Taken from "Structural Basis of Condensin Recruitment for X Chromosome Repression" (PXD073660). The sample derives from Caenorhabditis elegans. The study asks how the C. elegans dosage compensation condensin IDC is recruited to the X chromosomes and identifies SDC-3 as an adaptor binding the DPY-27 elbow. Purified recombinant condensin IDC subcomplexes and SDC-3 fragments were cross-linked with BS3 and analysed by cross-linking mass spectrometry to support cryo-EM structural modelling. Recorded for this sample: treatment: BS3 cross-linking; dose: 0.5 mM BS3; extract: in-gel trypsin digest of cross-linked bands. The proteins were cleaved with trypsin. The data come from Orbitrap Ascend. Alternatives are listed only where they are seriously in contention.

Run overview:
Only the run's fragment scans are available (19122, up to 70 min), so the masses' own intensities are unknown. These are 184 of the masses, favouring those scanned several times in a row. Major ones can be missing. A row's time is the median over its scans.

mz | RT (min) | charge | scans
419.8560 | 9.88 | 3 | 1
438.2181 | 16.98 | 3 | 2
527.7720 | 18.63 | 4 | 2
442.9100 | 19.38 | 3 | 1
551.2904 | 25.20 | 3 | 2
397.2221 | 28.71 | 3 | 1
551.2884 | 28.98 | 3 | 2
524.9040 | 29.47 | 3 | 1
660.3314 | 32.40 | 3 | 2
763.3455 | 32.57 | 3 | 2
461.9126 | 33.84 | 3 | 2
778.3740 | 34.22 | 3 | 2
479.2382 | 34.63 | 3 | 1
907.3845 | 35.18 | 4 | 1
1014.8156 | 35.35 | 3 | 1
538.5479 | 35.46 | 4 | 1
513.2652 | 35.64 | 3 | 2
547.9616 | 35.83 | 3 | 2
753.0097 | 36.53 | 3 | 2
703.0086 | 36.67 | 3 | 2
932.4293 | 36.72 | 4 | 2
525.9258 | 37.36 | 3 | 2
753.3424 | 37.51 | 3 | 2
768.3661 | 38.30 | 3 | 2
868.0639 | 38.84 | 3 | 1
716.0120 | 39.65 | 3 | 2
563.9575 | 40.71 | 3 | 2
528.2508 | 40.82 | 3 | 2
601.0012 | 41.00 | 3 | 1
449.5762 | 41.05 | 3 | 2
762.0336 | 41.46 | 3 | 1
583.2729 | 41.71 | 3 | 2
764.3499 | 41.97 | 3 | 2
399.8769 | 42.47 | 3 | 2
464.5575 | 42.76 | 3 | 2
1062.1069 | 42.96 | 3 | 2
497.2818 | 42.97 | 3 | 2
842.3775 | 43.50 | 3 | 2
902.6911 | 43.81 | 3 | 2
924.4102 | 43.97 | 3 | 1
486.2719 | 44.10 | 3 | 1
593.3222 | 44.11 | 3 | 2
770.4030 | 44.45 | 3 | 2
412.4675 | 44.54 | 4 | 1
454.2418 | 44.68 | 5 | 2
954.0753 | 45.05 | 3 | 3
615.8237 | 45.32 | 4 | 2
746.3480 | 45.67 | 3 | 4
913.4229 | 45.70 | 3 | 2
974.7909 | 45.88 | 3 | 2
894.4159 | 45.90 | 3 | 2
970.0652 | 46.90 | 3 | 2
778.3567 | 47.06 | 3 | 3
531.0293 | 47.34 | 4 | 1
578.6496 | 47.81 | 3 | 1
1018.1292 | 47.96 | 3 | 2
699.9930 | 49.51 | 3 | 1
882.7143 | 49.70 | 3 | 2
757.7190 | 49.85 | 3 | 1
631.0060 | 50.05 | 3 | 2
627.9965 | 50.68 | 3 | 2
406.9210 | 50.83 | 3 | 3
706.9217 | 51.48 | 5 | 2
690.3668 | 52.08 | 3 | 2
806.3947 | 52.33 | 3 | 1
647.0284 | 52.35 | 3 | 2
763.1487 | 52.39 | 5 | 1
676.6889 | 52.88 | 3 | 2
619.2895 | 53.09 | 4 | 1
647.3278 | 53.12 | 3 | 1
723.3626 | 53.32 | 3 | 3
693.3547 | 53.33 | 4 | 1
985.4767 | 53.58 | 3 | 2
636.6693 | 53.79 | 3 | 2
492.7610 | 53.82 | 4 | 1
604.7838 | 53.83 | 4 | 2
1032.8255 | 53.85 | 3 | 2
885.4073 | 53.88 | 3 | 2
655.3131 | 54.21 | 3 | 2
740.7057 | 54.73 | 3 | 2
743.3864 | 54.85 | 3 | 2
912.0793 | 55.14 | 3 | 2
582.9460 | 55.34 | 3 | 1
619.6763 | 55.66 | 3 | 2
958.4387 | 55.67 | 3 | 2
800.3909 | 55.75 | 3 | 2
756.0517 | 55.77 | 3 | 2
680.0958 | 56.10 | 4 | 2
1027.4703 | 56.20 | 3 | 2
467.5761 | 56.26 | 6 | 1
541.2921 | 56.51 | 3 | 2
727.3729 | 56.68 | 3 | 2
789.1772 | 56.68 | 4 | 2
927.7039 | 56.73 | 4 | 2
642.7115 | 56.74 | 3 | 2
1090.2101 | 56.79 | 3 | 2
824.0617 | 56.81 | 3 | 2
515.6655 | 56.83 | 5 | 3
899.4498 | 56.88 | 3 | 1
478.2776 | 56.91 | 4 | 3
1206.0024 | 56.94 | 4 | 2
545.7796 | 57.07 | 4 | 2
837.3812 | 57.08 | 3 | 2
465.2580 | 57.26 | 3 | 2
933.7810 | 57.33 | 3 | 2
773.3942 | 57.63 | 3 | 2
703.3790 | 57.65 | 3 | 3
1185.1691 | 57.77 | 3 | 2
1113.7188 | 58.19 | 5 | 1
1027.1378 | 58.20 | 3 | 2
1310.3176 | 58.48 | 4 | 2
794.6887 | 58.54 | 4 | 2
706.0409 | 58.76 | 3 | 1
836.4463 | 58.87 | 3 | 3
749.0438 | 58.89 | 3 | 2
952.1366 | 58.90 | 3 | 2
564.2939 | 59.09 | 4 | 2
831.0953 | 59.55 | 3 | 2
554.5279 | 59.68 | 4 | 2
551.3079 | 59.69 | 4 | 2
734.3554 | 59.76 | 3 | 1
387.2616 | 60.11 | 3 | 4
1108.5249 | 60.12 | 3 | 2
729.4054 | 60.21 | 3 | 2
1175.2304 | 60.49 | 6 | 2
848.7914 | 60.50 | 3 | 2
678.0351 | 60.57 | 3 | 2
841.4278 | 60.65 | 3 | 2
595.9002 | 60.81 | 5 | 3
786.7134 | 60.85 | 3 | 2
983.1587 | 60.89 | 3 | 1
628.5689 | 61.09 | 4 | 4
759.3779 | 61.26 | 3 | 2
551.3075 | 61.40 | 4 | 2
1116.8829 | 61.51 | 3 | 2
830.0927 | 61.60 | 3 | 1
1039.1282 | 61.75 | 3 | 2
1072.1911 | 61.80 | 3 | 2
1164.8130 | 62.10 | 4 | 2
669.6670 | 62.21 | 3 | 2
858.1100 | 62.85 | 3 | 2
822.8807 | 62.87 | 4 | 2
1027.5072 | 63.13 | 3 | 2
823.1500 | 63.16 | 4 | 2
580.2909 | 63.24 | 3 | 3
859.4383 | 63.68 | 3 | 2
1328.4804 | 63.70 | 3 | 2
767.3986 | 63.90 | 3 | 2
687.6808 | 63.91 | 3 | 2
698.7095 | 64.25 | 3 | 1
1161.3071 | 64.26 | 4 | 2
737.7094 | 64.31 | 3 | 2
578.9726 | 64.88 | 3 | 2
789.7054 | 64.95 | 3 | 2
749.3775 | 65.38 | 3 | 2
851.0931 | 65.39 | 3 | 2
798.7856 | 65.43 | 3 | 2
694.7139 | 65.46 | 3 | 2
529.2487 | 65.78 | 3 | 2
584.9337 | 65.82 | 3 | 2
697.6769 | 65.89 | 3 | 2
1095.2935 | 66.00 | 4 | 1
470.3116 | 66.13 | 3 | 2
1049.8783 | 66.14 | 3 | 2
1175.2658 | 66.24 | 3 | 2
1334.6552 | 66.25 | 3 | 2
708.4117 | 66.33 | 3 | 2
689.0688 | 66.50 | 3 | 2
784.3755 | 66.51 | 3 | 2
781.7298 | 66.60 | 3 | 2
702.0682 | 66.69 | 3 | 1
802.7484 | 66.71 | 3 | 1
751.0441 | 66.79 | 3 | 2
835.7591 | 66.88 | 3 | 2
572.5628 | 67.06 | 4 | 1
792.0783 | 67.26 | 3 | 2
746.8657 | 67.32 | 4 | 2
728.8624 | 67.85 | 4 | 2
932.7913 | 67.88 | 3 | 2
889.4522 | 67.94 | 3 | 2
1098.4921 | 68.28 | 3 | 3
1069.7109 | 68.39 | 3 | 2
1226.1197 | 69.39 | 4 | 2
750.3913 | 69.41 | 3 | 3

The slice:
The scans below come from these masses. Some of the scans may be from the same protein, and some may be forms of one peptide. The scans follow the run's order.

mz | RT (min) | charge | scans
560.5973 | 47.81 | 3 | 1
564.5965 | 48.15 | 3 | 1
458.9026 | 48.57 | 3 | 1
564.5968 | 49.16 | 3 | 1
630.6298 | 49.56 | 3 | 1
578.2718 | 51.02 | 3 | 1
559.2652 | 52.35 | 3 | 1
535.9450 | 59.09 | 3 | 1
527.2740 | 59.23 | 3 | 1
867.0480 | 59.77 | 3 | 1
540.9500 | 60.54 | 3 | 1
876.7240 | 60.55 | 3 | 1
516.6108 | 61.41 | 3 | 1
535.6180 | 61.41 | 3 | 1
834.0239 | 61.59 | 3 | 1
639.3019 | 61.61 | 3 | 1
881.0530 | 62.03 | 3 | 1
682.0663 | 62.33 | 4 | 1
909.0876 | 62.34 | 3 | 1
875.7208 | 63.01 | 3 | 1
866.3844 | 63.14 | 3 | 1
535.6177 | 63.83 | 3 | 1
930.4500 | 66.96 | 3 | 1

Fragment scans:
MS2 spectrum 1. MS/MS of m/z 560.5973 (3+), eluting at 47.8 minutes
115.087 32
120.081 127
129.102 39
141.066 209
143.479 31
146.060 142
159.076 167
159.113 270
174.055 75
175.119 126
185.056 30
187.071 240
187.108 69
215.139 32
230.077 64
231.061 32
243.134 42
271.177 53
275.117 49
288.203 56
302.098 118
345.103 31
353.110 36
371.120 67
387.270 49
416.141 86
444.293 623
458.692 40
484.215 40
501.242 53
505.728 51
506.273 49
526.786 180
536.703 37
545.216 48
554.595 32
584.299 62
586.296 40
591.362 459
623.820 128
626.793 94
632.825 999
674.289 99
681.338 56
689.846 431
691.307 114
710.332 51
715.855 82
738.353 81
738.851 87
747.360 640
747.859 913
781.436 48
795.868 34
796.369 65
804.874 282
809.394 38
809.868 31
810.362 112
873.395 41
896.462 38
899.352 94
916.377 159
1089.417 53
Assignments: 175.119 (y1) | 288.203 (y2) | 387.270 (y3) | 444.293 (y4) | 591.362 (y5) | 781.436 (y6) | 896.462 (y7) | 526.786 (y8(2+)) | 584.299 (y9(2+)) | 632.825 (y10(2+)) | 689.846 (y11(2+)) | 747.360 (y12(2+)) | 804.874 (y13(2+)) | 187.071 (b2) | 302.098 (b3) | 416.141 (b4) | 899.352 (b8) | 1089.417 (b9) | 545.216 (b9(2+)) | 271.177 (y2-NH3) | 623.820 (y10-H2O(2+)) | 681.338 (y11-NH3(2+)) | 738.353 (y12-H2O(2+)) | 738.851 (y12-NH3(2+)) | 795.868 (y13-H2O(2+)) | 536.703 (b9-NH3(2+)) | 159.076 (a2) | 554.595 (prec-H2O(3+)) | 230.077 (int(DN)) | 231.061 (int(DD)) | 345.103 (int(DDN)) | 484.215 (int(PDRD)) | 674.289 (int(PDRDW(kyn))) | 120.081 (imm F) | 747.859 (y12(2+) isotope)
Rank 1: ADDNPDRDW(kyn)FGVIR (prob. 0.90)

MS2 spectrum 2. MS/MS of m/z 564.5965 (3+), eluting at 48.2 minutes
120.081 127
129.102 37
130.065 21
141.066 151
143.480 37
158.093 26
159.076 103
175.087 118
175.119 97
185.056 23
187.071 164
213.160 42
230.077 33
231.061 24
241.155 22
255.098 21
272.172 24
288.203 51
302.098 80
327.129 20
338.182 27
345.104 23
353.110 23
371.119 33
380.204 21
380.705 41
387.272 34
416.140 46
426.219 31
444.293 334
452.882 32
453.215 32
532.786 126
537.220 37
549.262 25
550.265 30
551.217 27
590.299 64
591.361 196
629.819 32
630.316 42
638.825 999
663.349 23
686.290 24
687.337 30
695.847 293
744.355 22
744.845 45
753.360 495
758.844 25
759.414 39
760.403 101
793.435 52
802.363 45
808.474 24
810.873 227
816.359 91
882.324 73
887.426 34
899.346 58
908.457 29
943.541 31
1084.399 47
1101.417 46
Relative to scan 1, this peptide measures about 12.00 Da heavier. Recurring here: that scan's b3, b4, b8, y1, y2, y3, y4 and y5. Moved by the same mass, divided by the ion's charge: scan 1's b9 to 1101.417, b9(2+) to 551.217, y6 to 793.435, y7 to 908.457, y8(2+) to 532.786.
Assignments: 175.119 (y1) | 288.203 (y2) | 387.272 (y3) | 444.293 (y4) | 591.361 (y5) | 793.435 (y6) | 908.457 (y7) | 532.786 (y8(2+)) | 590.299 (y9(2+)) | 638.825 (y10(2+)) | 695.847 (y11(2+)) | 753.360 (y12(2+)) | 810.873 (y13(2+)) | 187.071 (b2) | 302.098 (b3) | 416.140 (b4) | 899.346 (b8) | 1101.417 (b9) | 551.217 (b9(2+)) | 158.093 (y1-NH3) | 629.819 (y10-H2O(2+)) | 630.316 (y10-NH3(2+)) | 687.337 (y11-NH3(2+)) | 744.355 (y12-H2O(2+)) | 744.845 (y12-NH3(2+)) | 802.363 (y13-NH3(2+)) | 882.324 (b8-NH3) | 1084.399 (b9-NH3) | 159.076 (a2) | 213.160 (int(VI)) | 230.077 (int(DN)) | 231.061 (int(DD)) | 327.129 (int(DNP)) | 345.104 (int(DDN)) | 686.290 (int(PDRDW(ox))) | 120.081 (imm F)
Rank 1: ADDNPDRDW(ox)FGVIR (prob. 0.90)

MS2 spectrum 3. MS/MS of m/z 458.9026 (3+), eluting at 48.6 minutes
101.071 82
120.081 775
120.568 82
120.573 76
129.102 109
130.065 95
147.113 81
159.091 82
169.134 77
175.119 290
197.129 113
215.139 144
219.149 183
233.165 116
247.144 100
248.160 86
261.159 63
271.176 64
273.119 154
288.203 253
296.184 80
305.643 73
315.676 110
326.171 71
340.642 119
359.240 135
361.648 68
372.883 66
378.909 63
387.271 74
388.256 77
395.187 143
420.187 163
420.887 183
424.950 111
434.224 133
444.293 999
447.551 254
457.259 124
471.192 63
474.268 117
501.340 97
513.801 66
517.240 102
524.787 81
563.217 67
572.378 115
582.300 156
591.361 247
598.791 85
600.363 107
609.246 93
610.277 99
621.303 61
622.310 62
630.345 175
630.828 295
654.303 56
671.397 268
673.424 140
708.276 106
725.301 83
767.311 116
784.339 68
Relative to scan 1, the neutral mass is about 305.08 Da lighter. Shared peaks include that scan's y1, y2, y3, y4 and y5. Shifted by that mass: scan 1's b9 to 784.339 (b6 here).
Assignments: 175.119 (y1) | 288.203 (y2) | 387.271 (y3) | 444.293 (y4) | 591.361 (y5) | 296.184 (y5(2+)) | 524.787 (y8(2+)) | 582.300 (y9(2+)) | 630.828 (y10(2+)) | 420.887 (y10(3+)) | 784.339 (b6) | 271.176 (y2-NH3) | 622.310 (y10-NH3(2+)) | 767.311 (b6-NH3) | 120.081 (imm F) | 159.091 (imm W)
Rank 1: NPDRDWFGVIR (prob. 0.99)

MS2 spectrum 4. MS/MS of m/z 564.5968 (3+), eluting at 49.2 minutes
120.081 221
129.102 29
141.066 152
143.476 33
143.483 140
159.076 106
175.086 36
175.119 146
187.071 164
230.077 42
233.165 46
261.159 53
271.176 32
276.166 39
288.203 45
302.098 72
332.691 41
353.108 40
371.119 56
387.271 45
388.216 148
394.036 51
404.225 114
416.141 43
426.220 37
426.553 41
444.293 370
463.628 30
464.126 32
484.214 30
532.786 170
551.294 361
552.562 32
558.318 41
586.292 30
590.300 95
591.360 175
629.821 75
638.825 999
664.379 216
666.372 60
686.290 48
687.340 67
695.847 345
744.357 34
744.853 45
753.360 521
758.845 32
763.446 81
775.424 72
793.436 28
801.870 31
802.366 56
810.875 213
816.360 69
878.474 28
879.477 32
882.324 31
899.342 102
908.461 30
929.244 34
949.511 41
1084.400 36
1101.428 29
The same precursor as scan 2. Recurring here: that scan's y6, y7, y8(2+), y9(2+), y10(2+), y11(2+), y12(2+) and y13(2+).
Assignments: 175.119 (y1) | 288.203 (y2) | 387.271 (y3) | 444.293 (y4) | 591.360 (y5) | 793.436 (y6) | 908.461 (y7) | 532.786 (y8(2+)) | 590.300 (y9(2+)) | 638.825 (y10(2+)) | 695.847 (y11(2+)) | 753.360 (y12(2+)) | 810.875 (y13(2+)) | 187.071 (b2) | 302.098 (b3) | 416.141 (b4) | 899.342 (b8) | 1101.428 (b9) | 271.176 (y2-NH3) | 629.821 (y10-H2O(2+)) | 744.357 (y12-H2O(2+)) | 744.853 (y12-NH3(2+)) | 801.870 (y13-H2O(2+)) | 802.366 (y13-NH3(2+)) | 882.324 (b8-NH3) | 1084.400 (b9-NH3) | 159.076 (a2) | 230.077 (int(DN)) | 484.214 (int(PDRD)) | 686.290 (int(PDRDW(ox))) | 120.081 (imm F)
Rank 1: ADDNPDRDW(ox)FGVIR (prob. 0.90)

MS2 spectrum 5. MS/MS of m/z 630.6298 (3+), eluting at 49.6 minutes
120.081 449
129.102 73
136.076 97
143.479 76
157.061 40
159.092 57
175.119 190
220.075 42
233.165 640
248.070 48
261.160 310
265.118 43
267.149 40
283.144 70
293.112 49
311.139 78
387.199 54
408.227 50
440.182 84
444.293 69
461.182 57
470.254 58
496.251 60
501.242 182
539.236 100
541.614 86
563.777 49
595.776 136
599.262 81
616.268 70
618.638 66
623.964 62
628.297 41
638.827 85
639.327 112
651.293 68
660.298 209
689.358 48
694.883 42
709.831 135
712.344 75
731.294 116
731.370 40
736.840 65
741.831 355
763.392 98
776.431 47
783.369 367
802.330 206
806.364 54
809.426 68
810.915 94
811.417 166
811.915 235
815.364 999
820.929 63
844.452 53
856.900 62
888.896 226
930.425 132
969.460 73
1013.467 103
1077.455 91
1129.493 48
Assignments: 175.119 (y1) | 387.199 (y3) | 501.242 (y4) | 616.268 (y5) | 731.294 (y6) | 802.330 (y7) | 930.425 (y8) | 1077.455 (y9) | 539.236 (y9(2+)) | 595.776 (y10(2+)) | 660.298 (y11(2+)) | 741.831 (y12(2+)) | 815.364 (y13(2+)) | 888.896 (y14(2+)) | 261.160 (b2) | 408.227 (b3) | 1013.467 (y9-CH4SO) | 563.777 (y10-CH4SO(2+)) | 628.297 (y11-CH4SO(2+)) | 651.293 (y11-H2O(2+)) | 709.831 (y12-CH4SO(2+)) | 783.369 (y13-CH4SO(2+)) | 806.364 (y13-H2O(2+)) | 856.900 (y14-CH4SO(2+)) | 233.165 (a2) | 265.118 (int(YE-CO)) | 283.144 (int(FY-CO)) | 293.112 (int(YE)) | 311.139 (int(FY)) | 440.182 (int(FYE)) | 120.081 (imm F) | 136.076 (imm Y)
Rank 1: LFFYEIM(ox)KADDNPDR (prob. 0.99)

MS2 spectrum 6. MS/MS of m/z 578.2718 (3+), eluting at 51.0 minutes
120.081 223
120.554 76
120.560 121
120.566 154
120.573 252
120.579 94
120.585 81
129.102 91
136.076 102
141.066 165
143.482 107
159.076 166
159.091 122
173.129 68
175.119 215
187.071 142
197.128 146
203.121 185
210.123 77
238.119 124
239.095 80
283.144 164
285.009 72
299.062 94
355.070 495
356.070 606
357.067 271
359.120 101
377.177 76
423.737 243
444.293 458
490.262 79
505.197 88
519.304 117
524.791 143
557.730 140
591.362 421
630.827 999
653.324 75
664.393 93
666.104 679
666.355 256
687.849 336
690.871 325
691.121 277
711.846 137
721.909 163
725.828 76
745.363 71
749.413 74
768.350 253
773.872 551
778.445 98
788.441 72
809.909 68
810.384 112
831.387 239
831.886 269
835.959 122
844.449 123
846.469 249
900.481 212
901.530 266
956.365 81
Against scan 4, the neutral mass is about 41.02 Da heavier. Recurring here: scan 4's b2, y1, y4 and y5. Shifted by that mass, divided by the ion's charge: that scan's y12(2+) to 773.872, y13(2+) to 831.387.
Assignments: 175.119 (y1) | 444.293 (y4) | 591.362 (y5) | 524.791 (y8(2+)) | 630.827 (y10(2+)) | 687.849 (y11(2+)) | 773.872 (y12(2+)) | 831.387 (y13(2+)) | 187.071 (b2) | 359.120 (b3) | 956.365 (b8) | 159.076 (a2) | 120.081 (imm F) | 159.091 (imm W) | 831.886 (y13(2+) isotope)
Rank 1: ADD(cam)NPDRDWFGVIR (prob. 0.75)

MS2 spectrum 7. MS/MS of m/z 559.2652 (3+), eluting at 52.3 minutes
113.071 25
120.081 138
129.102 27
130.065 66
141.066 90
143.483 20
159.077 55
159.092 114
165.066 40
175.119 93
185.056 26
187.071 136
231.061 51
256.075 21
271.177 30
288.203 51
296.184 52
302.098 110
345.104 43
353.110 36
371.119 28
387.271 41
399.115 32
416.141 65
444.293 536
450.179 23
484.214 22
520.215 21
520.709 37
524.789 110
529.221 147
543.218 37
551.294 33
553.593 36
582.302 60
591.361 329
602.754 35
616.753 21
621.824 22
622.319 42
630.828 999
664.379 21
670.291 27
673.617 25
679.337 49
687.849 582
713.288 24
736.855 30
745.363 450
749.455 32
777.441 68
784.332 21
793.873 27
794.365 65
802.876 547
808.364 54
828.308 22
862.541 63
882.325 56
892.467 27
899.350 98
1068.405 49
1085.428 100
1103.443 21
Compared with scan 1, the neutral mass is about 4.00 Da lighter. Recurring here: scan 1's b3, b4, b8, y1, y2, y3, y4 and y5. Moved by the same mass, divided by the ion's charge: that scan's b9 to 1085.428, b9(2+) to 543.218, y6 to 777.441, y7 to 892.467, y8(2+) to 524.789.
Assignments: 175.119 (y1) | 288.203 (y2) | 387.271 (y3) | 444.293 (y4) | 591.361 (y5) | 296.184 (y5(2+)) | 777.441 (y6) | 892.467 (y7) | 524.789 (y8(2+)) | 582.302 (y9(2+)) | 630.828 (y10(2+)) | 687.849 (y11(2+)) | 745.363 (y12(2+)) | 802.876 (y13(2+)) | 187.071 (b2) | 302.098 (b3) | 416.141 (b4) | 899.350 (b8) | 450.179 (b8(2+)) | 1085.428 (b9) | 543.218 (b9(2+)) | 616.753 (b10(2+)) | 271.177 (y2-NH3) | 621.824 (y10-H2O(2+)) | 622.319 (y10-NH3(2+)) | 679.337 (y11-NH3(2+)) | 736.855 (y12-NH3(2+)) | 793.873 (y13-H2O(2+)) | 794.365 (y13-NH3(2+)) | 399.115 (b4-NH3) | 882.325 (b8-NH3) | 1068.405 (b9-NH3) | 159.077 (a2) | 553.593 (prec-NH3(3+)) | 231.061 (int(DD)) | 345.104 (int(DDN)) | 484.214 (int(PDRD)) | 670.291 (int(PDRDW)) | 120.081 (imm F) | 159.092 (imm W)
Rank 1: ADDNPDRDWFGVIR (prob. 0.99)

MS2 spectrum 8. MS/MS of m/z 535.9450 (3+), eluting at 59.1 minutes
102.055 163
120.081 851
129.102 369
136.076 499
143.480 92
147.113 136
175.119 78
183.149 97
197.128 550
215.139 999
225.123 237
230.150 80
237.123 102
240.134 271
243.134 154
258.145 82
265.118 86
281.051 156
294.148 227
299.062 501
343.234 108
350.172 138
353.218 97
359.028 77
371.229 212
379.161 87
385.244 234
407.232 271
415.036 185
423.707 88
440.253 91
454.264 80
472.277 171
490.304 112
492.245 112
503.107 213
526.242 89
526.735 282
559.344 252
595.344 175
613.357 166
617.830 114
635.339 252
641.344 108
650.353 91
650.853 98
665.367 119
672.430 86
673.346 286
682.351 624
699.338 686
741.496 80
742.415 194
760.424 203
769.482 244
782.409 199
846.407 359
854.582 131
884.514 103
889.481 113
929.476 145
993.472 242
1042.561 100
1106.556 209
Assignments: 147.113 (y1) | 294.148 (y2) | 407.232 (y3) | 699.338 (y5) | 350.172 (y5(2+)) | 846.407 (y6) | 423.707 (y6(2+)) | 993.472 (y7) | 1106.556 (y8) | 617.830 (y9(2+)) | 682.351 (y10(2+)) | 243.134 (b2) | 613.357 (b5) | 760.424 (b6) | 129.102 (y1-H2O) | 230.150 (y2-CH4SO) | 343.234 (y3-CH4SO) | 472.277 (y4-CH4SO) | 635.339 (y5-CH4SO) | 782.409 (y6-CH4SO) | 929.476 (y7-CH4SO) | 1042.561 (y8-CH4SO) | 650.353 (y10-CH4SO(2+)) | 673.346 (y10-H2O(2+)) | 225.123 (b2-H2O) | 595.344 (b5-H2O) | 742.415 (b6-H2O) | 889.481 (b7-H2O) | 102.055 (a1) | 215.139 (a2) | 240.134 (int(EK-H2O)) | 258.145 (int(EK)) | 353.218 (int(IEK-H2O)) | 371.229 (int(IEK)) | 120.081 (imm F) | 136.076 (imm Y) | 650.853 (y10-CH4SO(2+) isotope)
Rank 1: (ac)-SIEKLFFYEIM(ox)K (prob. 0.85)

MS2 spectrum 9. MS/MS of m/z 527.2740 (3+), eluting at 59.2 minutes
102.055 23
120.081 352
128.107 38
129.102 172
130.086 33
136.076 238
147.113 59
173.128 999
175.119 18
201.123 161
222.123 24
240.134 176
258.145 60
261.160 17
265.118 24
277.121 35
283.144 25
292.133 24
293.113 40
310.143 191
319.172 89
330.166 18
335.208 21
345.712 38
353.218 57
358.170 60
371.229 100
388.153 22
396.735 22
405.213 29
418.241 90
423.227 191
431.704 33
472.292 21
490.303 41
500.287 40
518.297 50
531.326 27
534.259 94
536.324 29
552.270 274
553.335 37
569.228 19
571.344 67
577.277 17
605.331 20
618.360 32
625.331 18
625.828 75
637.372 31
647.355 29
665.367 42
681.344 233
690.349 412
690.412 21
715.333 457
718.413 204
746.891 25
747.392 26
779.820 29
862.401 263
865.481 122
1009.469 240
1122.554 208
Assignments: 147.113 (y1) | 310.143 (y2) | 423.227 (y3) | 552.270 (y4) | 715.333 (y5) | 358.170 (y5(2+)) | 862.401 (y6) | 431.704 (y6(2+)) | 1009.469 (y7) | 1122.554 (y8) | 625.828 (y9(2+)) | 690.349 (y10(2+)) | 746.891 (y11(2+)) | 201.123 (b2) | 330.166 (b3) | 571.344 (b5) | 718.413 (b6) | 865.481 (b7) | 129.102 (y1-H2O) | 130.086 (y1-NH3) | 292.133 (y2-H2O) | 293.113 (y2-NH3) | 534.259 (y4-H2O) | 681.344 (y10-H2O(2+)) | 553.335 (b5-H2O) | 173.128 (a2) | 240.134 (int(EK-H2O)) | 258.145 (int(EK)) | 261.160 (int(LF)) | 277.121 (int(IM(diox))) | 353.218 (int(IEK-H2O)) | 371.229 (int(IEK)) | 518.297 (int(EKLF)) | 536.324 (int(KLFF)) | 569.228 (int(YEIM(diox))) | 102.055 (imm E) | 120.081 (imm F) | 136.076 (imm Y) | 747.392 (y11(2+) isotope)
Rank 1: SIEKLFFYEIM(diox)K (prob. 0.90)

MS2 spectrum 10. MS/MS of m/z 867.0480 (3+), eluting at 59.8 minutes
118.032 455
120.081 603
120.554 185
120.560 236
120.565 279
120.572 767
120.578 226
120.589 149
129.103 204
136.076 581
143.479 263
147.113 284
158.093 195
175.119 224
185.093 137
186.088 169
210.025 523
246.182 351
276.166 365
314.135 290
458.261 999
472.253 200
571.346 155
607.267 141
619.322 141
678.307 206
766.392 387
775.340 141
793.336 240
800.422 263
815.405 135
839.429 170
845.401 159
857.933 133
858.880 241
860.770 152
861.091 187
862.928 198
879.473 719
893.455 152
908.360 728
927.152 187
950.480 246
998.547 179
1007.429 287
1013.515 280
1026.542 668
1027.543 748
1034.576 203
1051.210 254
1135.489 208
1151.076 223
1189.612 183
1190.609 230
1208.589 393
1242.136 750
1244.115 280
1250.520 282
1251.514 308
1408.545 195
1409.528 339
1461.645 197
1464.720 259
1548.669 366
Assignments: 175.119 (y1) | 276.166 (y2) | 607.267 (y5) | 678.307 (y6) | 793.336 (y7) | 908.360 (y8) | 1007.429 (y9) | 1135.489 (y10) | 1250.520 (y11) | 472.253 (b4) | 619.322 (b5) | 766.392 (b6) | 879.473 (b7) | 1026.542 (b8) | 1189.612 (b9) | 158.093 (y1-NH3) | 998.547 (a8) | 120.081 (imm F) | 136.076 (imm Y) | 1027.543 (b8 isotope) | 1190.609 (b9 isotope) | 1251.514 (y11 isotope)
Rank 1: RISDFFLFYC(cam)DQVDDATDDTR (prob. 0.99)

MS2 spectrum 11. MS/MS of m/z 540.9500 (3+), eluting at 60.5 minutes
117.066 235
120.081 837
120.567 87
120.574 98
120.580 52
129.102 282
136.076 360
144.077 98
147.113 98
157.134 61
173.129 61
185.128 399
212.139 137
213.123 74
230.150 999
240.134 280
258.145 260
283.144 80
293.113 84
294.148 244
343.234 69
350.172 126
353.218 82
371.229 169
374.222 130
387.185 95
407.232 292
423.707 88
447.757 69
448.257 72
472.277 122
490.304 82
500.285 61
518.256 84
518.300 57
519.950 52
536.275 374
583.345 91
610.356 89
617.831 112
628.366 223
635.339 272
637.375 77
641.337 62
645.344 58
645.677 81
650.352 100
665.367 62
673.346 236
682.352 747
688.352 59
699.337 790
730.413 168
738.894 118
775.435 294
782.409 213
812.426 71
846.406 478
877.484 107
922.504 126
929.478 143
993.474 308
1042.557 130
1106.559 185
Relative to scan 8, this peptide measures about 15.02 Da heavier. Shared peaks include scan 8's y5, y5(2+), y6, y6(2+), y7, y8, y9(2+) and y10(2+). Moved by the same mass: that scan's b2 to 258.145, b5 to 628.366, b6 to 775.435.
Assignments: 147.113 (y1) | 294.148 (y2) | 407.232 (y3) | 536.275 (y4) | 699.337 (y5) | 350.172 (y5(2+)) | 846.406 (y6) | 423.707 (y6(2+)) | 993.474 (y7) | 1106.559 (y8) | 617.831 (y9(2+)) | 682.352 (y10(2+)) | 738.894 (y11(2+)) | 258.145 (b2) | 387.185 (b3) | 628.366 (b5) | 775.435 (b6) | 922.504 (b7) | 129.102 (y1-H2O) | 343.234 (y3-CH4SO) | 472.277 (y4-CH4SO) | 635.339 (y5-CH4SO) | 782.409 (y6-CH4SO) | 929.478 (y7-CH4SO) | 1042.557 (y8-CH4SO) | 650.352 (y10-CH4SO(2+)) | 673.346 (y10-H2O(2+)) | 240.134 (b2-H2O) | 610.356 (b5-H2O) | 117.066 (a1) | 230.150 (a2) | 293.113 (int(YE)) | 353.218 (int(IEK-H2O)) | 371.229 (int(IEK)) | 518.300 (int(EKLF)) | 120.081 (imm F) | 136.076 (imm Y)
Rank 1: (cam)-SIEKLFFYEIM(ox)K (prob. 0.85)

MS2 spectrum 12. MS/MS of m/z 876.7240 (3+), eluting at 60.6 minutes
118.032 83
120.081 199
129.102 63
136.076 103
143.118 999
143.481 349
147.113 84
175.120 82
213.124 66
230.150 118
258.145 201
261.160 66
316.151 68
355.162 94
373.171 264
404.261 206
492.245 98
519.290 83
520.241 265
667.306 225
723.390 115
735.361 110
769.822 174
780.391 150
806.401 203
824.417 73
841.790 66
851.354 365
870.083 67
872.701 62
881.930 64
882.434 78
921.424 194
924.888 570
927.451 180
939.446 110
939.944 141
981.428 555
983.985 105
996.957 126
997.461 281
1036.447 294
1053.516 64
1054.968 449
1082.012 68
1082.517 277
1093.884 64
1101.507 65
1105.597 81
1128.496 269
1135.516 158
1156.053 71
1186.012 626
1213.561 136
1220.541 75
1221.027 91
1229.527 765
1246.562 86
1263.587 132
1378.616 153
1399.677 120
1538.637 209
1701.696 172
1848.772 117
Assignments: 147.113 (y1) | 404.261 (y3) | 519.290 (y4) | 735.361 (y6) | 806.401 (y7) | 921.424 (y8) | 1036.447 (y9) | 1135.516 (y10) | 1263.587 (y11) | 1378.616 (y12) | 1538.637 (y13) | 769.822 (y13(2+)) | 1701.696 (y14) | 851.354 (y14(2+)) | 1848.772 (y15) | 924.888 (y15(2+)) | 981.428 (y16(2+)) | 1054.968 (y17(2+)) | 1128.496 (y18(2+)) | 1186.012 (y19(2+)) | 1229.527 (y20(2+)) | 258.145 (b2) | 373.171 (b3) | 520.241 (b4) | 667.306 (b5) | 780.391 (b6) | 927.451 (b7) | 129.102 (y1-H2O) | 1246.562 (y11-NH3) | 1221.027 (y20-NH3(2+)) | 355.162 (b3-H2O) | 143.118 (a1) | 230.150 (a2) | 492.245 (a4) | 261.160 (int(FL)) | 120.081 (imm F) | 136.076 (imm Y)
Rank 1: (cam)-ISDFFLFYC(cam)DQVDDATDDTRK (prob. 0.70)

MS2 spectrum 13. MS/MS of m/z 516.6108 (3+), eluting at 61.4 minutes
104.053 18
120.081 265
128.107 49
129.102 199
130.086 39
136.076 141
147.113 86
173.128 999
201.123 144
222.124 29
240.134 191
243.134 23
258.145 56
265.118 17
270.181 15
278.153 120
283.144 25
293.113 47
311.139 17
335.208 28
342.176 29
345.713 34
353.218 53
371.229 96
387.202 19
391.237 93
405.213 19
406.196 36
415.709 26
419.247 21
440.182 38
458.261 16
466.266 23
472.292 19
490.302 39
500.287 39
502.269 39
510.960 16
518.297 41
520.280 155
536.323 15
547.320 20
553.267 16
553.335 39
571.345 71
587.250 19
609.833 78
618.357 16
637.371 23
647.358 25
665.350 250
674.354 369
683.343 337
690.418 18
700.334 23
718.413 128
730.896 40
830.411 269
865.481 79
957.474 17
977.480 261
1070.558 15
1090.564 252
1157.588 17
Relative to scan 9, this peptide measures about 31.99 Da lighter. Shared peaks include scan 9's b2, b5, b6, b7 and y1. Shifted by that mass, divided by the ion's charge: that scan's y2 to 278.153, y3 to 391.237, y4 to 520.280, y5 to 683.343, y5(2+) to 342.176.
Assignments: 147.113 (y1) | 278.153 (y2) | 391.237 (y3) | 520.280 (y4) | 683.343 (y5) | 342.176 (y5(2+)) | 830.411 (y6) | 415.709 (y6(2+)) | 977.480 (y7) | 1090.564 (y8) | 609.833 (y9(2+)) | 674.354 (y10(2+)) | 730.896 (y11(2+)) | 201.123 (b2) | 458.261 (b4) | 571.345 (b5) | 718.413 (b6) | 865.481 (b7) | 1157.588 (b9) | 129.102 (y1-H2O) | 130.086 (y1-NH3) | 502.269 (y4-H2O) | 665.350 (y10-H2O(2+)) | 553.335 (b5-H2O) | 173.128 (a2) | 690.418 (a6) | 240.134 (int(EK-H2O)) | 243.134 (int(IE)) | 258.145 (int(EK)) | 265.118 (int(YE-CO)) | 283.144 (int(FY-CO)) | 293.113 (int(YE)) | 311.139 (int(FY)) | 353.218 (int(IEK-H2O)) | 371.229 (int(IEK)) | 406.196 (int(YEI)) | 440.182 (int(FYE)) | 518.297 (int(EKLF)) | 536.323 (int(KLFF)) | 553.267 (int(FYEI)) | 587.250 (int(FFYE)) | 104.053 (imm M) | 120.081 (imm F) | 136.076 (imm Y)
Rank 1: SIEKLFFYEIMK (prob. 0.99)

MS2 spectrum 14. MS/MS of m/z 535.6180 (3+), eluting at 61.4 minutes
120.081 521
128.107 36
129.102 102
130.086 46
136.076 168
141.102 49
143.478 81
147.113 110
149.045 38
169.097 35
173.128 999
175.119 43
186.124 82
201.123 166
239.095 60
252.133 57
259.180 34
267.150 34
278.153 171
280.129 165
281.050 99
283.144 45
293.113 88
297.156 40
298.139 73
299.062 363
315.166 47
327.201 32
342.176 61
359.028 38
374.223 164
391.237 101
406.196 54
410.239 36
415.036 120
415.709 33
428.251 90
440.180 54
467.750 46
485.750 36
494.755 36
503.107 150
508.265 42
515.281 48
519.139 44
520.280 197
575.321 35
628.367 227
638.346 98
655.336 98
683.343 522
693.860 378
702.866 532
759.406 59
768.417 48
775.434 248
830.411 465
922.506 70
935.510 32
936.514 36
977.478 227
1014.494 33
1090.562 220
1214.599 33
Relative to scan 13, the neutral mass is about 57.02 Da heavier. Recurring here: scan 13's y3, y4, y5, y5(2+), y6, y6(2+), y7 and y8. Moved by the same mass: that scan's b4 to 515.281, b5 to 628.367, b6 to 775.434, b7 to 922.506, b9 to 1214.599.
Assignments: 147.113 (y1) | 278.153 (y2) | 391.237 (y3) | 520.280 (y4) | 683.343 (y5) | 342.176 (y5(2+)) | 830.411 (y6) | 415.709 (y6(2+)) | 977.478 (y7) | 1090.562 (y8) | 638.346 (y9(2+)) | 702.866 (y10(2+)) | 759.406 (y11(2+)) | 201.123 (b2) | 515.281 (b4) | 628.367 (b5) | 775.434 (b6) | 922.506 (b7) | 1214.599 (b9) | 129.102 (y1-H2O) | 130.086 (y1-NH3) | 252.133 (y4-NH3(2+)) | 693.860 (y10-H2O(2+)) | 173.128 (a2) | 293.113 (int(YE)) | 297.156 (int(EK(cam)-H2O)) | 315.166 (int(EK(cam))) | 406.196 (int(YEI)) | 410.239 (int(IEK(cam)-H2O)) | 428.251 (int(IEK(cam))) | 440.180 (int(FYE)) | 575.321 (int(EK(cam)LF)) | 120.081 (imm F) | 136.076 (imm Y)
Rank 1: SIEK(cam)LFFYEIMK (prob. 0.85)

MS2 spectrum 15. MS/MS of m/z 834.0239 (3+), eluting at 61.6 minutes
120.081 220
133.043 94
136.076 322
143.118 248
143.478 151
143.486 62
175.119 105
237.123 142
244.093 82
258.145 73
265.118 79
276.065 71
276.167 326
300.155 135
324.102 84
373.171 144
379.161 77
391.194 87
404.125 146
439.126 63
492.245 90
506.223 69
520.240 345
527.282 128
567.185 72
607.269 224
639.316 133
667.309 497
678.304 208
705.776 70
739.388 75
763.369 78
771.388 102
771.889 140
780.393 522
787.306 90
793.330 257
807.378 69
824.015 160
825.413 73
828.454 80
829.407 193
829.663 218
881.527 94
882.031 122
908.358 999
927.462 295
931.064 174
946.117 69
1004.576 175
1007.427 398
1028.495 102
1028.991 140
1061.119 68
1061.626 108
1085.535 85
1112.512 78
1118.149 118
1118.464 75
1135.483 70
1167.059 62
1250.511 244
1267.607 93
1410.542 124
Relative to scan 10, this peptide measures about 99.07 Da lighter. The peaks in common include that scan's y2, y5, y6, y7, y8, y9, y10 and y11. Shifted by that mass: scan 10's b4 to 373.171 (b3 here), b5 to 520.240 (b4 here), b6 to 667.309 (b5 here), b7 to 780.393 (b6 here), b8 to 927.462 (b7 here).
Assignments: 175.119 (y1) | 276.167 (y2) | 391.194 (y3) | 506.223 (y4) | 607.269 (y5) | 678.304 (y6) | 793.330 (y7) | 908.358 (y8) | 1007.427 (y9) | 1135.483 (y10) | 1250.511 (y11) | 1410.542 (y12) | 705.776 (y12(2+)) | 787.306 (y13(2+)) | 258.145 (b2) | 373.171 (b3) | 520.240 (b4) | 667.309 (b5) | 780.393 (b6) | 927.462 (b7) | 1118.464 (y10-NH3) | 143.118 (a1) | 492.245 (a4) | 639.316 (a5) | 244.093 (int(DQ)) | 276.065 (int(C(cam)D)) | 324.102 (int(YC(cam))) | 404.125 (int(C(cam)DQ)) | 439.126 (int(YC(cam)D)) | 567.185 (int(YC(cam)DQ)) | 120.081 (imm F) | 133.043 (imm C(cam)) | 136.076 (imm Y)
Rank 1: (cam)-ISDFFLFYC(cam)DQVDDATDDTR (prob. 0.70)

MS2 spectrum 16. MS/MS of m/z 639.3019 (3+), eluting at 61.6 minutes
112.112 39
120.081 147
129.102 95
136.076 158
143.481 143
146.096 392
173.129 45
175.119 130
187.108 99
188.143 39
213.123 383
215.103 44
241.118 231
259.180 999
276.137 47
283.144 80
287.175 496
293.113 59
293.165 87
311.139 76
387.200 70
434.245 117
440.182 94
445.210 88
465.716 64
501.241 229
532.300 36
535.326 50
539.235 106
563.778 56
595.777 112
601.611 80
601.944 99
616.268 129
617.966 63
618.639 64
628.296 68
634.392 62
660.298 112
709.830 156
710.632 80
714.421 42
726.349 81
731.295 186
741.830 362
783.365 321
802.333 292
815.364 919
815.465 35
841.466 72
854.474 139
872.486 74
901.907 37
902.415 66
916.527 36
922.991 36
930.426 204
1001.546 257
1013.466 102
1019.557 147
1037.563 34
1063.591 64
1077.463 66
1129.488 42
Against scan 5, the neutral mass is about 26.02 Da heavier. Recurring here: scan 5's y7, y8, y9, y9(2+), y10(2+), y11(2+), y12(2+) and y13(2+). Shifted by that mass: scan 5's b2 to 287.175, b3 to 434.245.
Assignments: 175.119 (y1) | 387.200 (y3) | 501.241 (y4) | 616.268 (y5) | 731.295 (y6) | 802.333 (y7) | 930.426 (y8) | 465.716 (y8(2+)) | 1077.463 (y9) | 539.235 (y9(2+)) | 595.777 (y10(2+)) | 660.298 (y11(2+)) | 741.830 (y12(2+)) | 815.364 (y13(2+)) | 287.175 (b2) | 434.245 (b3) | 726.349 (b5) | 1013.466 (y9-CH4SO) | 563.778 (y10-CH4SO(2+)) | 628.296 (y11-CH4SO(2+)) | 709.830 (y12-CH4SO(2+)) | 783.365 (y13-CH4SO(2+)) | 112.112 (a1) | 259.180 (a2) | 617.966 (prec-CH4SO(3+)) | 276.137 (int(M(ox)K)) | 283.144 (int(FY-CO)) | 293.113 (int(YE)) | 311.139 (int(FY)) | 440.182 (int(FYE)) | 120.081 (imm F) | 136.076 (imm Y)
Rank 1: (+26)-LFFYEIM(ox)KADDNPDR (prob. 0.60)

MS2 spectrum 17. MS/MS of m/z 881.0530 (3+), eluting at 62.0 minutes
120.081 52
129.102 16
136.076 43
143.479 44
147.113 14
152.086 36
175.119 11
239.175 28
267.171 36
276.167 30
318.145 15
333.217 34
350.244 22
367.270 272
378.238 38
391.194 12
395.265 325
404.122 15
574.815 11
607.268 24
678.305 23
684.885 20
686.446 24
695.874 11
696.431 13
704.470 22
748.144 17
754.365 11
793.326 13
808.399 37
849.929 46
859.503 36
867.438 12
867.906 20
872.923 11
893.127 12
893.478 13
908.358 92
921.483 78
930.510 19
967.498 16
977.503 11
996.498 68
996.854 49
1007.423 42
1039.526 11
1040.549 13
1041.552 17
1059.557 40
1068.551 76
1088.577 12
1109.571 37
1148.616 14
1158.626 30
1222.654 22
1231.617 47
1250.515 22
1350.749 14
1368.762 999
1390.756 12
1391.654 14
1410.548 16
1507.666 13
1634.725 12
Relative to scan 10, the neutral mass is about 42.01 Da heavier. Shared peaks include scan 10's y1, y2, y5, y6, y7, y8, y9 and y11. Moved by the same mass: that scan's b6 to 808.399, b7 to 921.483, b8 to 1068.551, b9 to 1231.617.
Assignments: 175.119 (y1) | 276.167 (y2) | 391.194 (y3) | 607.268 (y5) | 678.305 (y6) | 793.326 (y7) | 908.358 (y8) | 1007.423 (y9) | 1250.515 (y11) | 1410.548 (y12) | 808.399 (b6) | 921.483 (b7) | 1068.551 (b8) | 1231.617 (b9) | 1391.654 (b10) | 1634.725 (b12) | 404.122 (int(C(cam)DQ)) | 120.081 (imm F) | 136.076 (imm Y)
Rank 1: (ac)-RISDFFLFYC(cam)DQVDDATDDTR (prob. 0.70)

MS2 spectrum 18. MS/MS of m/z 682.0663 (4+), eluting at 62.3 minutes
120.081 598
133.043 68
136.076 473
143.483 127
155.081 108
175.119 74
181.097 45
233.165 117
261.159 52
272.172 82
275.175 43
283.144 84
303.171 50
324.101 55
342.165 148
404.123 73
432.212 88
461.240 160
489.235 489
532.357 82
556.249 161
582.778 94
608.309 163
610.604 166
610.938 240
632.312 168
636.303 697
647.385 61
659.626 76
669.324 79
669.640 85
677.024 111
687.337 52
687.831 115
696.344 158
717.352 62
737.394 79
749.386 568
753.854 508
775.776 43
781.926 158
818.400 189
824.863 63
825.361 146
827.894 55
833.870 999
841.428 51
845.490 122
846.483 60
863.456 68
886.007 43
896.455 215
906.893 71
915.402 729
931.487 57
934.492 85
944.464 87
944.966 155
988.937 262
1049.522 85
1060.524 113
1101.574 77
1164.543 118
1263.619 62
Assignments: 532.357 (y4) | 647.385 (y5) | 863.456 (y7) | 934.492 (y8) | 1049.522 (y9) | 1164.543 (y10) | 582.778 (y10(2+)) | 1263.619 (y11) | 632.312 (y11(2+)) | 696.344 (y12(2+)) | 753.854 (y13(2+)) | 833.870 (y14(2+)) | 556.249 (y14(3+)) | 915.402 (y15(2+)) | 610.604 (y15(3+)) | 988.937 (y16(2+)) | 659.626 (y16(3+)) | 342.165 (b3) | 489.235 (b4) | 636.303 (b5) | 749.386 (b6) | 896.455 (b7) | 687.337 (y12-H2O(2+)) | 687.831 (y12-NH3(2+)) | 824.863 (y14-H2O(2+)) | 825.361 (y14-NH3(2+)) | 906.893 (y15-NH3(2+)) | 461.240 (a4) | 608.309 (a5) | 233.165 (int(FL-CO)) | 261.159 (int(FL)) | 324.101 (int(YC(cam))) | 404.123 (int(C(cam)DQ)) | 120.081 (imm F) | 133.043 (imm C(cam)) | 136.076 (imm Y) | 610.938 (y15(3+) isotope)
Rank 1: (+26)-ISDFFLFYC(cam)DQVDDATDDTRKK (prob. 0.90)

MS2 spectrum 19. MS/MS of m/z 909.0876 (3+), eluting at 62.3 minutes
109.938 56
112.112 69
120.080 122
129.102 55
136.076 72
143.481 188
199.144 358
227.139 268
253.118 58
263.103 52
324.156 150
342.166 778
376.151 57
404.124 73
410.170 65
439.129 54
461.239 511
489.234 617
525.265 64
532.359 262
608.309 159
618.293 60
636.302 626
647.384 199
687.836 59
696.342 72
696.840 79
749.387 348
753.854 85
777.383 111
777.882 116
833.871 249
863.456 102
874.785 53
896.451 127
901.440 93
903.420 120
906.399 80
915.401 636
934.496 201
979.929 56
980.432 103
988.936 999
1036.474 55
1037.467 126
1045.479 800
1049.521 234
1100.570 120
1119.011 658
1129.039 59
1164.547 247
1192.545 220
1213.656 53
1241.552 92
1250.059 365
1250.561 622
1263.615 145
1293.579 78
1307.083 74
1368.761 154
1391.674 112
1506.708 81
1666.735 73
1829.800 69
The same neutral mass as scan 18, in a different charge state and at about the same time. Shared peaks include that scan's y9, y10, y11, y12(2+), y13(2+), y14(2+), y15(2+) and y16(2+).
Assignments: 532.359 (y4) | 647.384 (y5) | 863.456 (y7) | 934.496 (y8) | 1049.521 (y9) | 525.265 (y9(2+)) | 1164.547 (y10) | 1263.615 (y11) | 1391.674 (y12) | 696.342 (y12(2+)) | 1506.708 (y13) | 753.854 (y13(2+)) | 1666.735 (y14) | 833.871 (y14(2+)) | 1829.800 (y15) | 915.401 (y15(2+)) | 988.936 (y16(2+)) | 1045.479 (y17(2+)) | 1119.011 (y18(2+)) | 1192.545 (y19(2+)) | 1250.059 (y20(2+)) | 1293.579 (y21(2+)) | 227.139 (b2) | 342.166 (b3) | 489.234 (b4) | 636.302 (b5) | 749.387 (b6) | 896.451 (b7) | 129.102 (y1-H2O) | 906.399 (y15-H2O(2+)) | 979.929 (y16-H2O(2+)) | 1036.474 (y17-H2O(2+)) | 1241.552 (y20-NH3(2+)) | 324.156 (b3-H2O) | 618.293 (b5-H2O) | 112.112 (a1) | 199.144 (a2) | 461.239 (a4) | 608.309 (a5) | 263.103 (int(DF)) | 404.124 (int(C(cam)DQ)) | 410.170 (int(DFF)) | 439.129 (int(YC(cam)D)) | 120.080 (imm F) | 136.076 (imm Y) | 696.840 (y12(2+) isotope) | 980.432 (y16-H2O(2+) isotope) | 1250.561 (y20(2+) isotope)
Rank 1: (+26)-ISDFFLFYC(cam)DQVDDATDDTRKK (prob. 0.90)

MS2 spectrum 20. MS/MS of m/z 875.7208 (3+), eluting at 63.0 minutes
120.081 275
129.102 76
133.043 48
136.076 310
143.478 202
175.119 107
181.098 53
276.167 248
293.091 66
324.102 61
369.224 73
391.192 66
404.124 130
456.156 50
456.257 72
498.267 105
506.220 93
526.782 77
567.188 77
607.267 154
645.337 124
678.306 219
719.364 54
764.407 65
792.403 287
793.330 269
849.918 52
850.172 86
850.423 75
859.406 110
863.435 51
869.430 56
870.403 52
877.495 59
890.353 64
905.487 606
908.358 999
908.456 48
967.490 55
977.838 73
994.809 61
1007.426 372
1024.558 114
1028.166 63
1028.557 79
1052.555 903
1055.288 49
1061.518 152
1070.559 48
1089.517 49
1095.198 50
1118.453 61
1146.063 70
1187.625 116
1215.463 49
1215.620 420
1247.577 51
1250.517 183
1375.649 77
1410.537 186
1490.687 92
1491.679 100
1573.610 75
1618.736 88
Assignments: 175.119 (y1) | 276.167 (y2) | 391.192 (y3) | 506.220 (y4) | 607.267 (y5) | 678.306 (y6) | 793.330 (y7) | 908.358 (y8) | 1007.426 (y9) | 1250.517 (y11) | 1410.537 (y12) | 1573.610 (y13) | 498.267 (b4) | 645.337 (b5) | 792.403 (b6) | 905.487 (b7) | 1052.555 (b8) | 526.782 (b8(2+)) | 1215.620 (b9) | 1375.649 (b10) | 1490.687 (b11) | 1618.736 (b12) | 859.406 (b13(2+)) | 890.353 (y8-H2O) | 1118.453 (y10-NH3) | 764.407 (a6) | 877.495 (a7) | 1024.558 (a8) | 1187.625 (a9) | 324.102 (int(YC(cam))) | 404.124 (int(C(cam)DQ)) | 567.188 (int(YC(cam)DQ)) | 120.081 (imm F) | 133.043 (imm C(cam)) | 136.076 (imm Y) | 1491.679 (b11 isotope)
Rank 1: (+26)-RISDFFLFYC(cam)DQVDDATDDTR (prob. 0.45)

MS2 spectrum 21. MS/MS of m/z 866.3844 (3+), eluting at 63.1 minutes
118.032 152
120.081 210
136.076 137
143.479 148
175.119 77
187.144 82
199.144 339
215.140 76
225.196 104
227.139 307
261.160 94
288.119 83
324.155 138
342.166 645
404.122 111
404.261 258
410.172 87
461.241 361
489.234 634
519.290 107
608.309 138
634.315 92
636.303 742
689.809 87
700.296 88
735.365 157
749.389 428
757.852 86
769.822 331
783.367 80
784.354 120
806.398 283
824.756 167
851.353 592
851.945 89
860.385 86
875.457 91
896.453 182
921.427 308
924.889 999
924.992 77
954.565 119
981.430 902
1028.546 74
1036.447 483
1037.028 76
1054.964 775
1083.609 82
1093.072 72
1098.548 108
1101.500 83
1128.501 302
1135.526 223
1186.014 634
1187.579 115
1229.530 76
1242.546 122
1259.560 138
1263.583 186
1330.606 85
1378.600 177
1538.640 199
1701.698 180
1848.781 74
Compared with scan 18, the neutral mass is about 128.10 Da lighter. Shared peaks include that scan's b3, b4, b5, b6 and b7. Shifted by that mass: that scan's y4 to 404.261 (y3 here), y5 to 519.290 (y4 here), y7 to 735.365 (y6 here), y8 to 806.398 (y7 here), y9 to 921.427 (y8 here).
Assignments: 404.261 (y3) | 519.290 (y4) | 634.315 (y5) | 735.365 (y6) | 806.398 (y7) | 921.427 (y8) | 1036.447 (y9) | 1135.526 (y10) | 1263.583 (y11) | 1378.600 (y12) | 689.809 (y12(2+)) | 1538.640 (y13) | 769.822 (y13(2+)) | 1701.698 (y14) | 851.353 (y14(2+)) | 1848.781 (y15) | 924.889 (y15(2+)) | 981.430 (y16(2+)) | 1054.964 (y17(2+)) | 1128.501 (y18(2+)) | 1186.014 (y19(2+)) | 1229.530 (y20(2+)) | 227.139 (b2) | 342.166 (b3) | 489.234 (b4) | 636.303 (b5) | 749.389 (b6) | 896.453 (b7) | 324.155 (b3-H2O) | 199.144 (a2) | 461.241 (a4) | 608.309 (a5) | 860.385 (prec-H2O(3+)) | 261.160 (int(FL)) | 288.119 (int(DAT)) | 404.122 (int(C(cam)DQ)) | 410.172 (int(DFF)) | 120.081 (imm F) | 136.076 (imm Y)
Rank 1: (+26)-ISDFFLFYC(cam)DQVDDATDDTRK (prob. 0.85)

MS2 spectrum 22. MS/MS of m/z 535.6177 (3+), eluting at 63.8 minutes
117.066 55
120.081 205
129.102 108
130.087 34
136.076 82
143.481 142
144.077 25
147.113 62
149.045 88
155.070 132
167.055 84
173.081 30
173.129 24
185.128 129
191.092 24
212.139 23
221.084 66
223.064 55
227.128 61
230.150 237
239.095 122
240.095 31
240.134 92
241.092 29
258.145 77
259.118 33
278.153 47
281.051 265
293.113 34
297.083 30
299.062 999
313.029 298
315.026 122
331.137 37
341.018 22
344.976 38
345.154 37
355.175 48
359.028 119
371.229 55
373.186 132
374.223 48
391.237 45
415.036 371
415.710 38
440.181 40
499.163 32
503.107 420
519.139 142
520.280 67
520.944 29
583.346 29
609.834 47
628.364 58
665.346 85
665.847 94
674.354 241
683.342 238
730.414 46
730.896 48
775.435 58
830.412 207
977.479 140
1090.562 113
Same precursor as scan 14, but 2 min later. A modification may sit on another residue here, which would move the fragments between the two sites. The peaks in common include scan 14's y2, y3, y4, y5, y6, y6(2+), y7 and y8.
Assignments: 147.113 (y1) | 278.153 (y2) | 391.237 (y3) | 520.280 (y4) | 683.342 (y5) | 830.412 (y6) | 415.710 (y6(2+)) | 977.479 (y7) | 1090.562 (y8) | 609.834 (y9(2+)) | 674.354 (y10(2+)) | 730.896 (y11(2+)) | 258.145 (b2) | 628.364 (b5) | 775.435 (b6) | 129.102 (y1-H2O) | 130.087 (y1-NH3) | 665.346 (y10-H2O(2+)) | 665.847 (y10-NH3(2+)) | 240.134 (b2-H2O) | 117.066 (a1) | 230.150 (a2) | 371.229 (int(IEK)) | 440.181 (int(FYE)) | 120.081 (imm F) | 136.076 (imm Y)
Rank 1: (cam)-SIEKLFFYEIMK (prob. 0.85)

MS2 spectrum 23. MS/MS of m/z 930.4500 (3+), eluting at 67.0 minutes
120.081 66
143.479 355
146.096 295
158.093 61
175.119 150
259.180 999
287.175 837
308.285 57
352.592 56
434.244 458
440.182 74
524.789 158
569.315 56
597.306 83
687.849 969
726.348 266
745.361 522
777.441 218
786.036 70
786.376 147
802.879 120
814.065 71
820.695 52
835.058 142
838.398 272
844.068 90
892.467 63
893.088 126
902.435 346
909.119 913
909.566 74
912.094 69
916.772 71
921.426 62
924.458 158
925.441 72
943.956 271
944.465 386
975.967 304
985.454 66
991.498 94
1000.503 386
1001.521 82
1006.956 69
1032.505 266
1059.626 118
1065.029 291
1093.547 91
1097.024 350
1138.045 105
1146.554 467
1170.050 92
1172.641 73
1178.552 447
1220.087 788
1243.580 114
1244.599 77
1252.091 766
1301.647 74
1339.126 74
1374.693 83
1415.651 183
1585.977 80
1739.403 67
Compared with scan 7, the neutral mass is about 1113.55 Da heavier. Recurring here: scan 7's y1, y6, y7, y8(2+), y11(2+), y12(2+) and y13(2+). Moved by the same mass, divided by the ion's charge: scan 7's b3 to 1415.651 (b11 here), b8(2+) to 1006.956 (b16(2+) here).
Assignments: 175.119 (y1) | 777.441 (y6) | 892.467 (y7) | 524.789 (y8(2+)) | 1374.693 (y11) | 687.849 (y11(2+)) | 745.361 (y12(2+)) | 802.879 (y13(2+)) | 838.398 (y14(2+)) | 902.435 (y15(2+)) | 975.967 (y16(2+)) | 1032.505 (y17(2+)) | 1097.024 (y18(2+)) | 1178.552 (y19(2+)) | 786.036 (y19(3+)) | 1252.091 (y20(2+)) | 835.058 (y20(3+)) | 287.175 (b2) | 434.244 (b3) | 597.306 (b4) | 726.348 (b5) | 1415.651 (b11) | 1006.956 (b16(2+)) | 158.093 (y1-NH3) | 1146.554 (y9-NH3) | 943.956 (y16-CH4SO(2+)) | 1000.503 (y17-CH4SO(2+)) | 1065.029 (y18-CH4SO(2+)) | 1170.050 (y19-NH3(2+)) | 1220.087 (y20-CH4SO(2+)) | 1243.580 (y20-NH3(2+)) | 259.180 (a2) | 569.315 (a4) | 909.119 (prec-CH4SO(3+)) | 924.458 (prec-H2O(3+)) | 440.182 (int(FYE)) | 120.081 (imm F) | 786.376 (y19(3+) isotope) | 944.465 (y16-CH4SO(2+) isotope)
Rank 1: (+26)-LFFYEIM(ox)KADDNPDRDWFGVIR (prob. 0.85)

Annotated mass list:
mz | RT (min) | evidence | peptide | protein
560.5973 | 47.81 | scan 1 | ADDNPDRDW(kyn)FGVIR | dpy-28
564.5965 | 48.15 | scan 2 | ADDNPDRDW(ox)FGVIR | dpy-28
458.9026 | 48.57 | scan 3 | NPDRDWFGVIR | dpy-28
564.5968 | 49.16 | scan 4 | ADDNPDRDW(ox)FGVIR | dpy-28
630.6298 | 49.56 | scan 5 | LFFYEIM(ox)KADDNPDR | dpy-28
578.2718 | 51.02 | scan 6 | ADD(cam)NPDRDWFGVIR (uncertain) | dpy-28, if the peptide is right
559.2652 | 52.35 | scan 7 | ADDNPDRDWFGVIR | dpy-28
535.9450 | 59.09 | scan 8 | (ac)-SIEKLFFYEIM(ox)K | dpy-28
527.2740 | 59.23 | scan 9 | SIEKLFFYEIM(diox)K | dpy-28
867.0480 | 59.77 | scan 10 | RISDFFLFYC(cam)DQVDDATDDTR | dpy-28
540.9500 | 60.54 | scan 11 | (cam)-SIEKLFFYEIM(ox)K | dpy-28
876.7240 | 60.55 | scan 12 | (cam)-ISDFFLFYC(cam)DQVDDATDDTRK (uncertain) | dpy-28, if the peptide is right
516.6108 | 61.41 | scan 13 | SIEKLFFYEIMK | dpy-28
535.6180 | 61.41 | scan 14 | SIEK(cam)LFFYEIMK | dpy-28
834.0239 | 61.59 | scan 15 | (cam)-ISDFFLFYC(cam)DQVDDATDDTR (uncertain) | dpy-28, if the peptide is right
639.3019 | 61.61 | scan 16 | (+26)-LFFYEIM(ox)KADDNPDR (uncertain) | dpy-28, if the peptide is right
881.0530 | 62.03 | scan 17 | (ac)-RISDFFLFYC(cam)DQVDDATDDTR (uncertain) | dpy-28, if the peptide is right
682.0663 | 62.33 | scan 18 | (+26)-ISDFFLFYC(cam)DQVDDATDDTRKK | dpy-28
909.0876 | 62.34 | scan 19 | (+26)-ISDFFLFYC(cam)DQVDDATDDTRKK | dpy-28
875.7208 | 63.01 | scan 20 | (+26)-RISDFFLFYC(cam)DQVDDATDDTR (only a guess) | dpy-28, if the peptide is right
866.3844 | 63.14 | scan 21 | (+26)-ISDFFLFYC(cam)DQVDDATDDTRK | dpy-28
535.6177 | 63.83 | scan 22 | (cam)-SIEKLFFYEIMK | dpy-28
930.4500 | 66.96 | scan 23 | (+26)-LFFYEIM(ox)KADDNPDRDWFGVIR | dpy-28

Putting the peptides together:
- Scans 1, 2, 3, 4, 5, 7, 8, 9, 10, 11, 13, 14, 18, 19, 21, 22 and 23: 8 peptides of Condensin complex subunit 1 (dpy-28, Q9U2M1). These scans cover residues 928-953 and 983-1005 of its 1499 residues. Scans 6, 12, 15, 16, 17 and 20 may belong here too.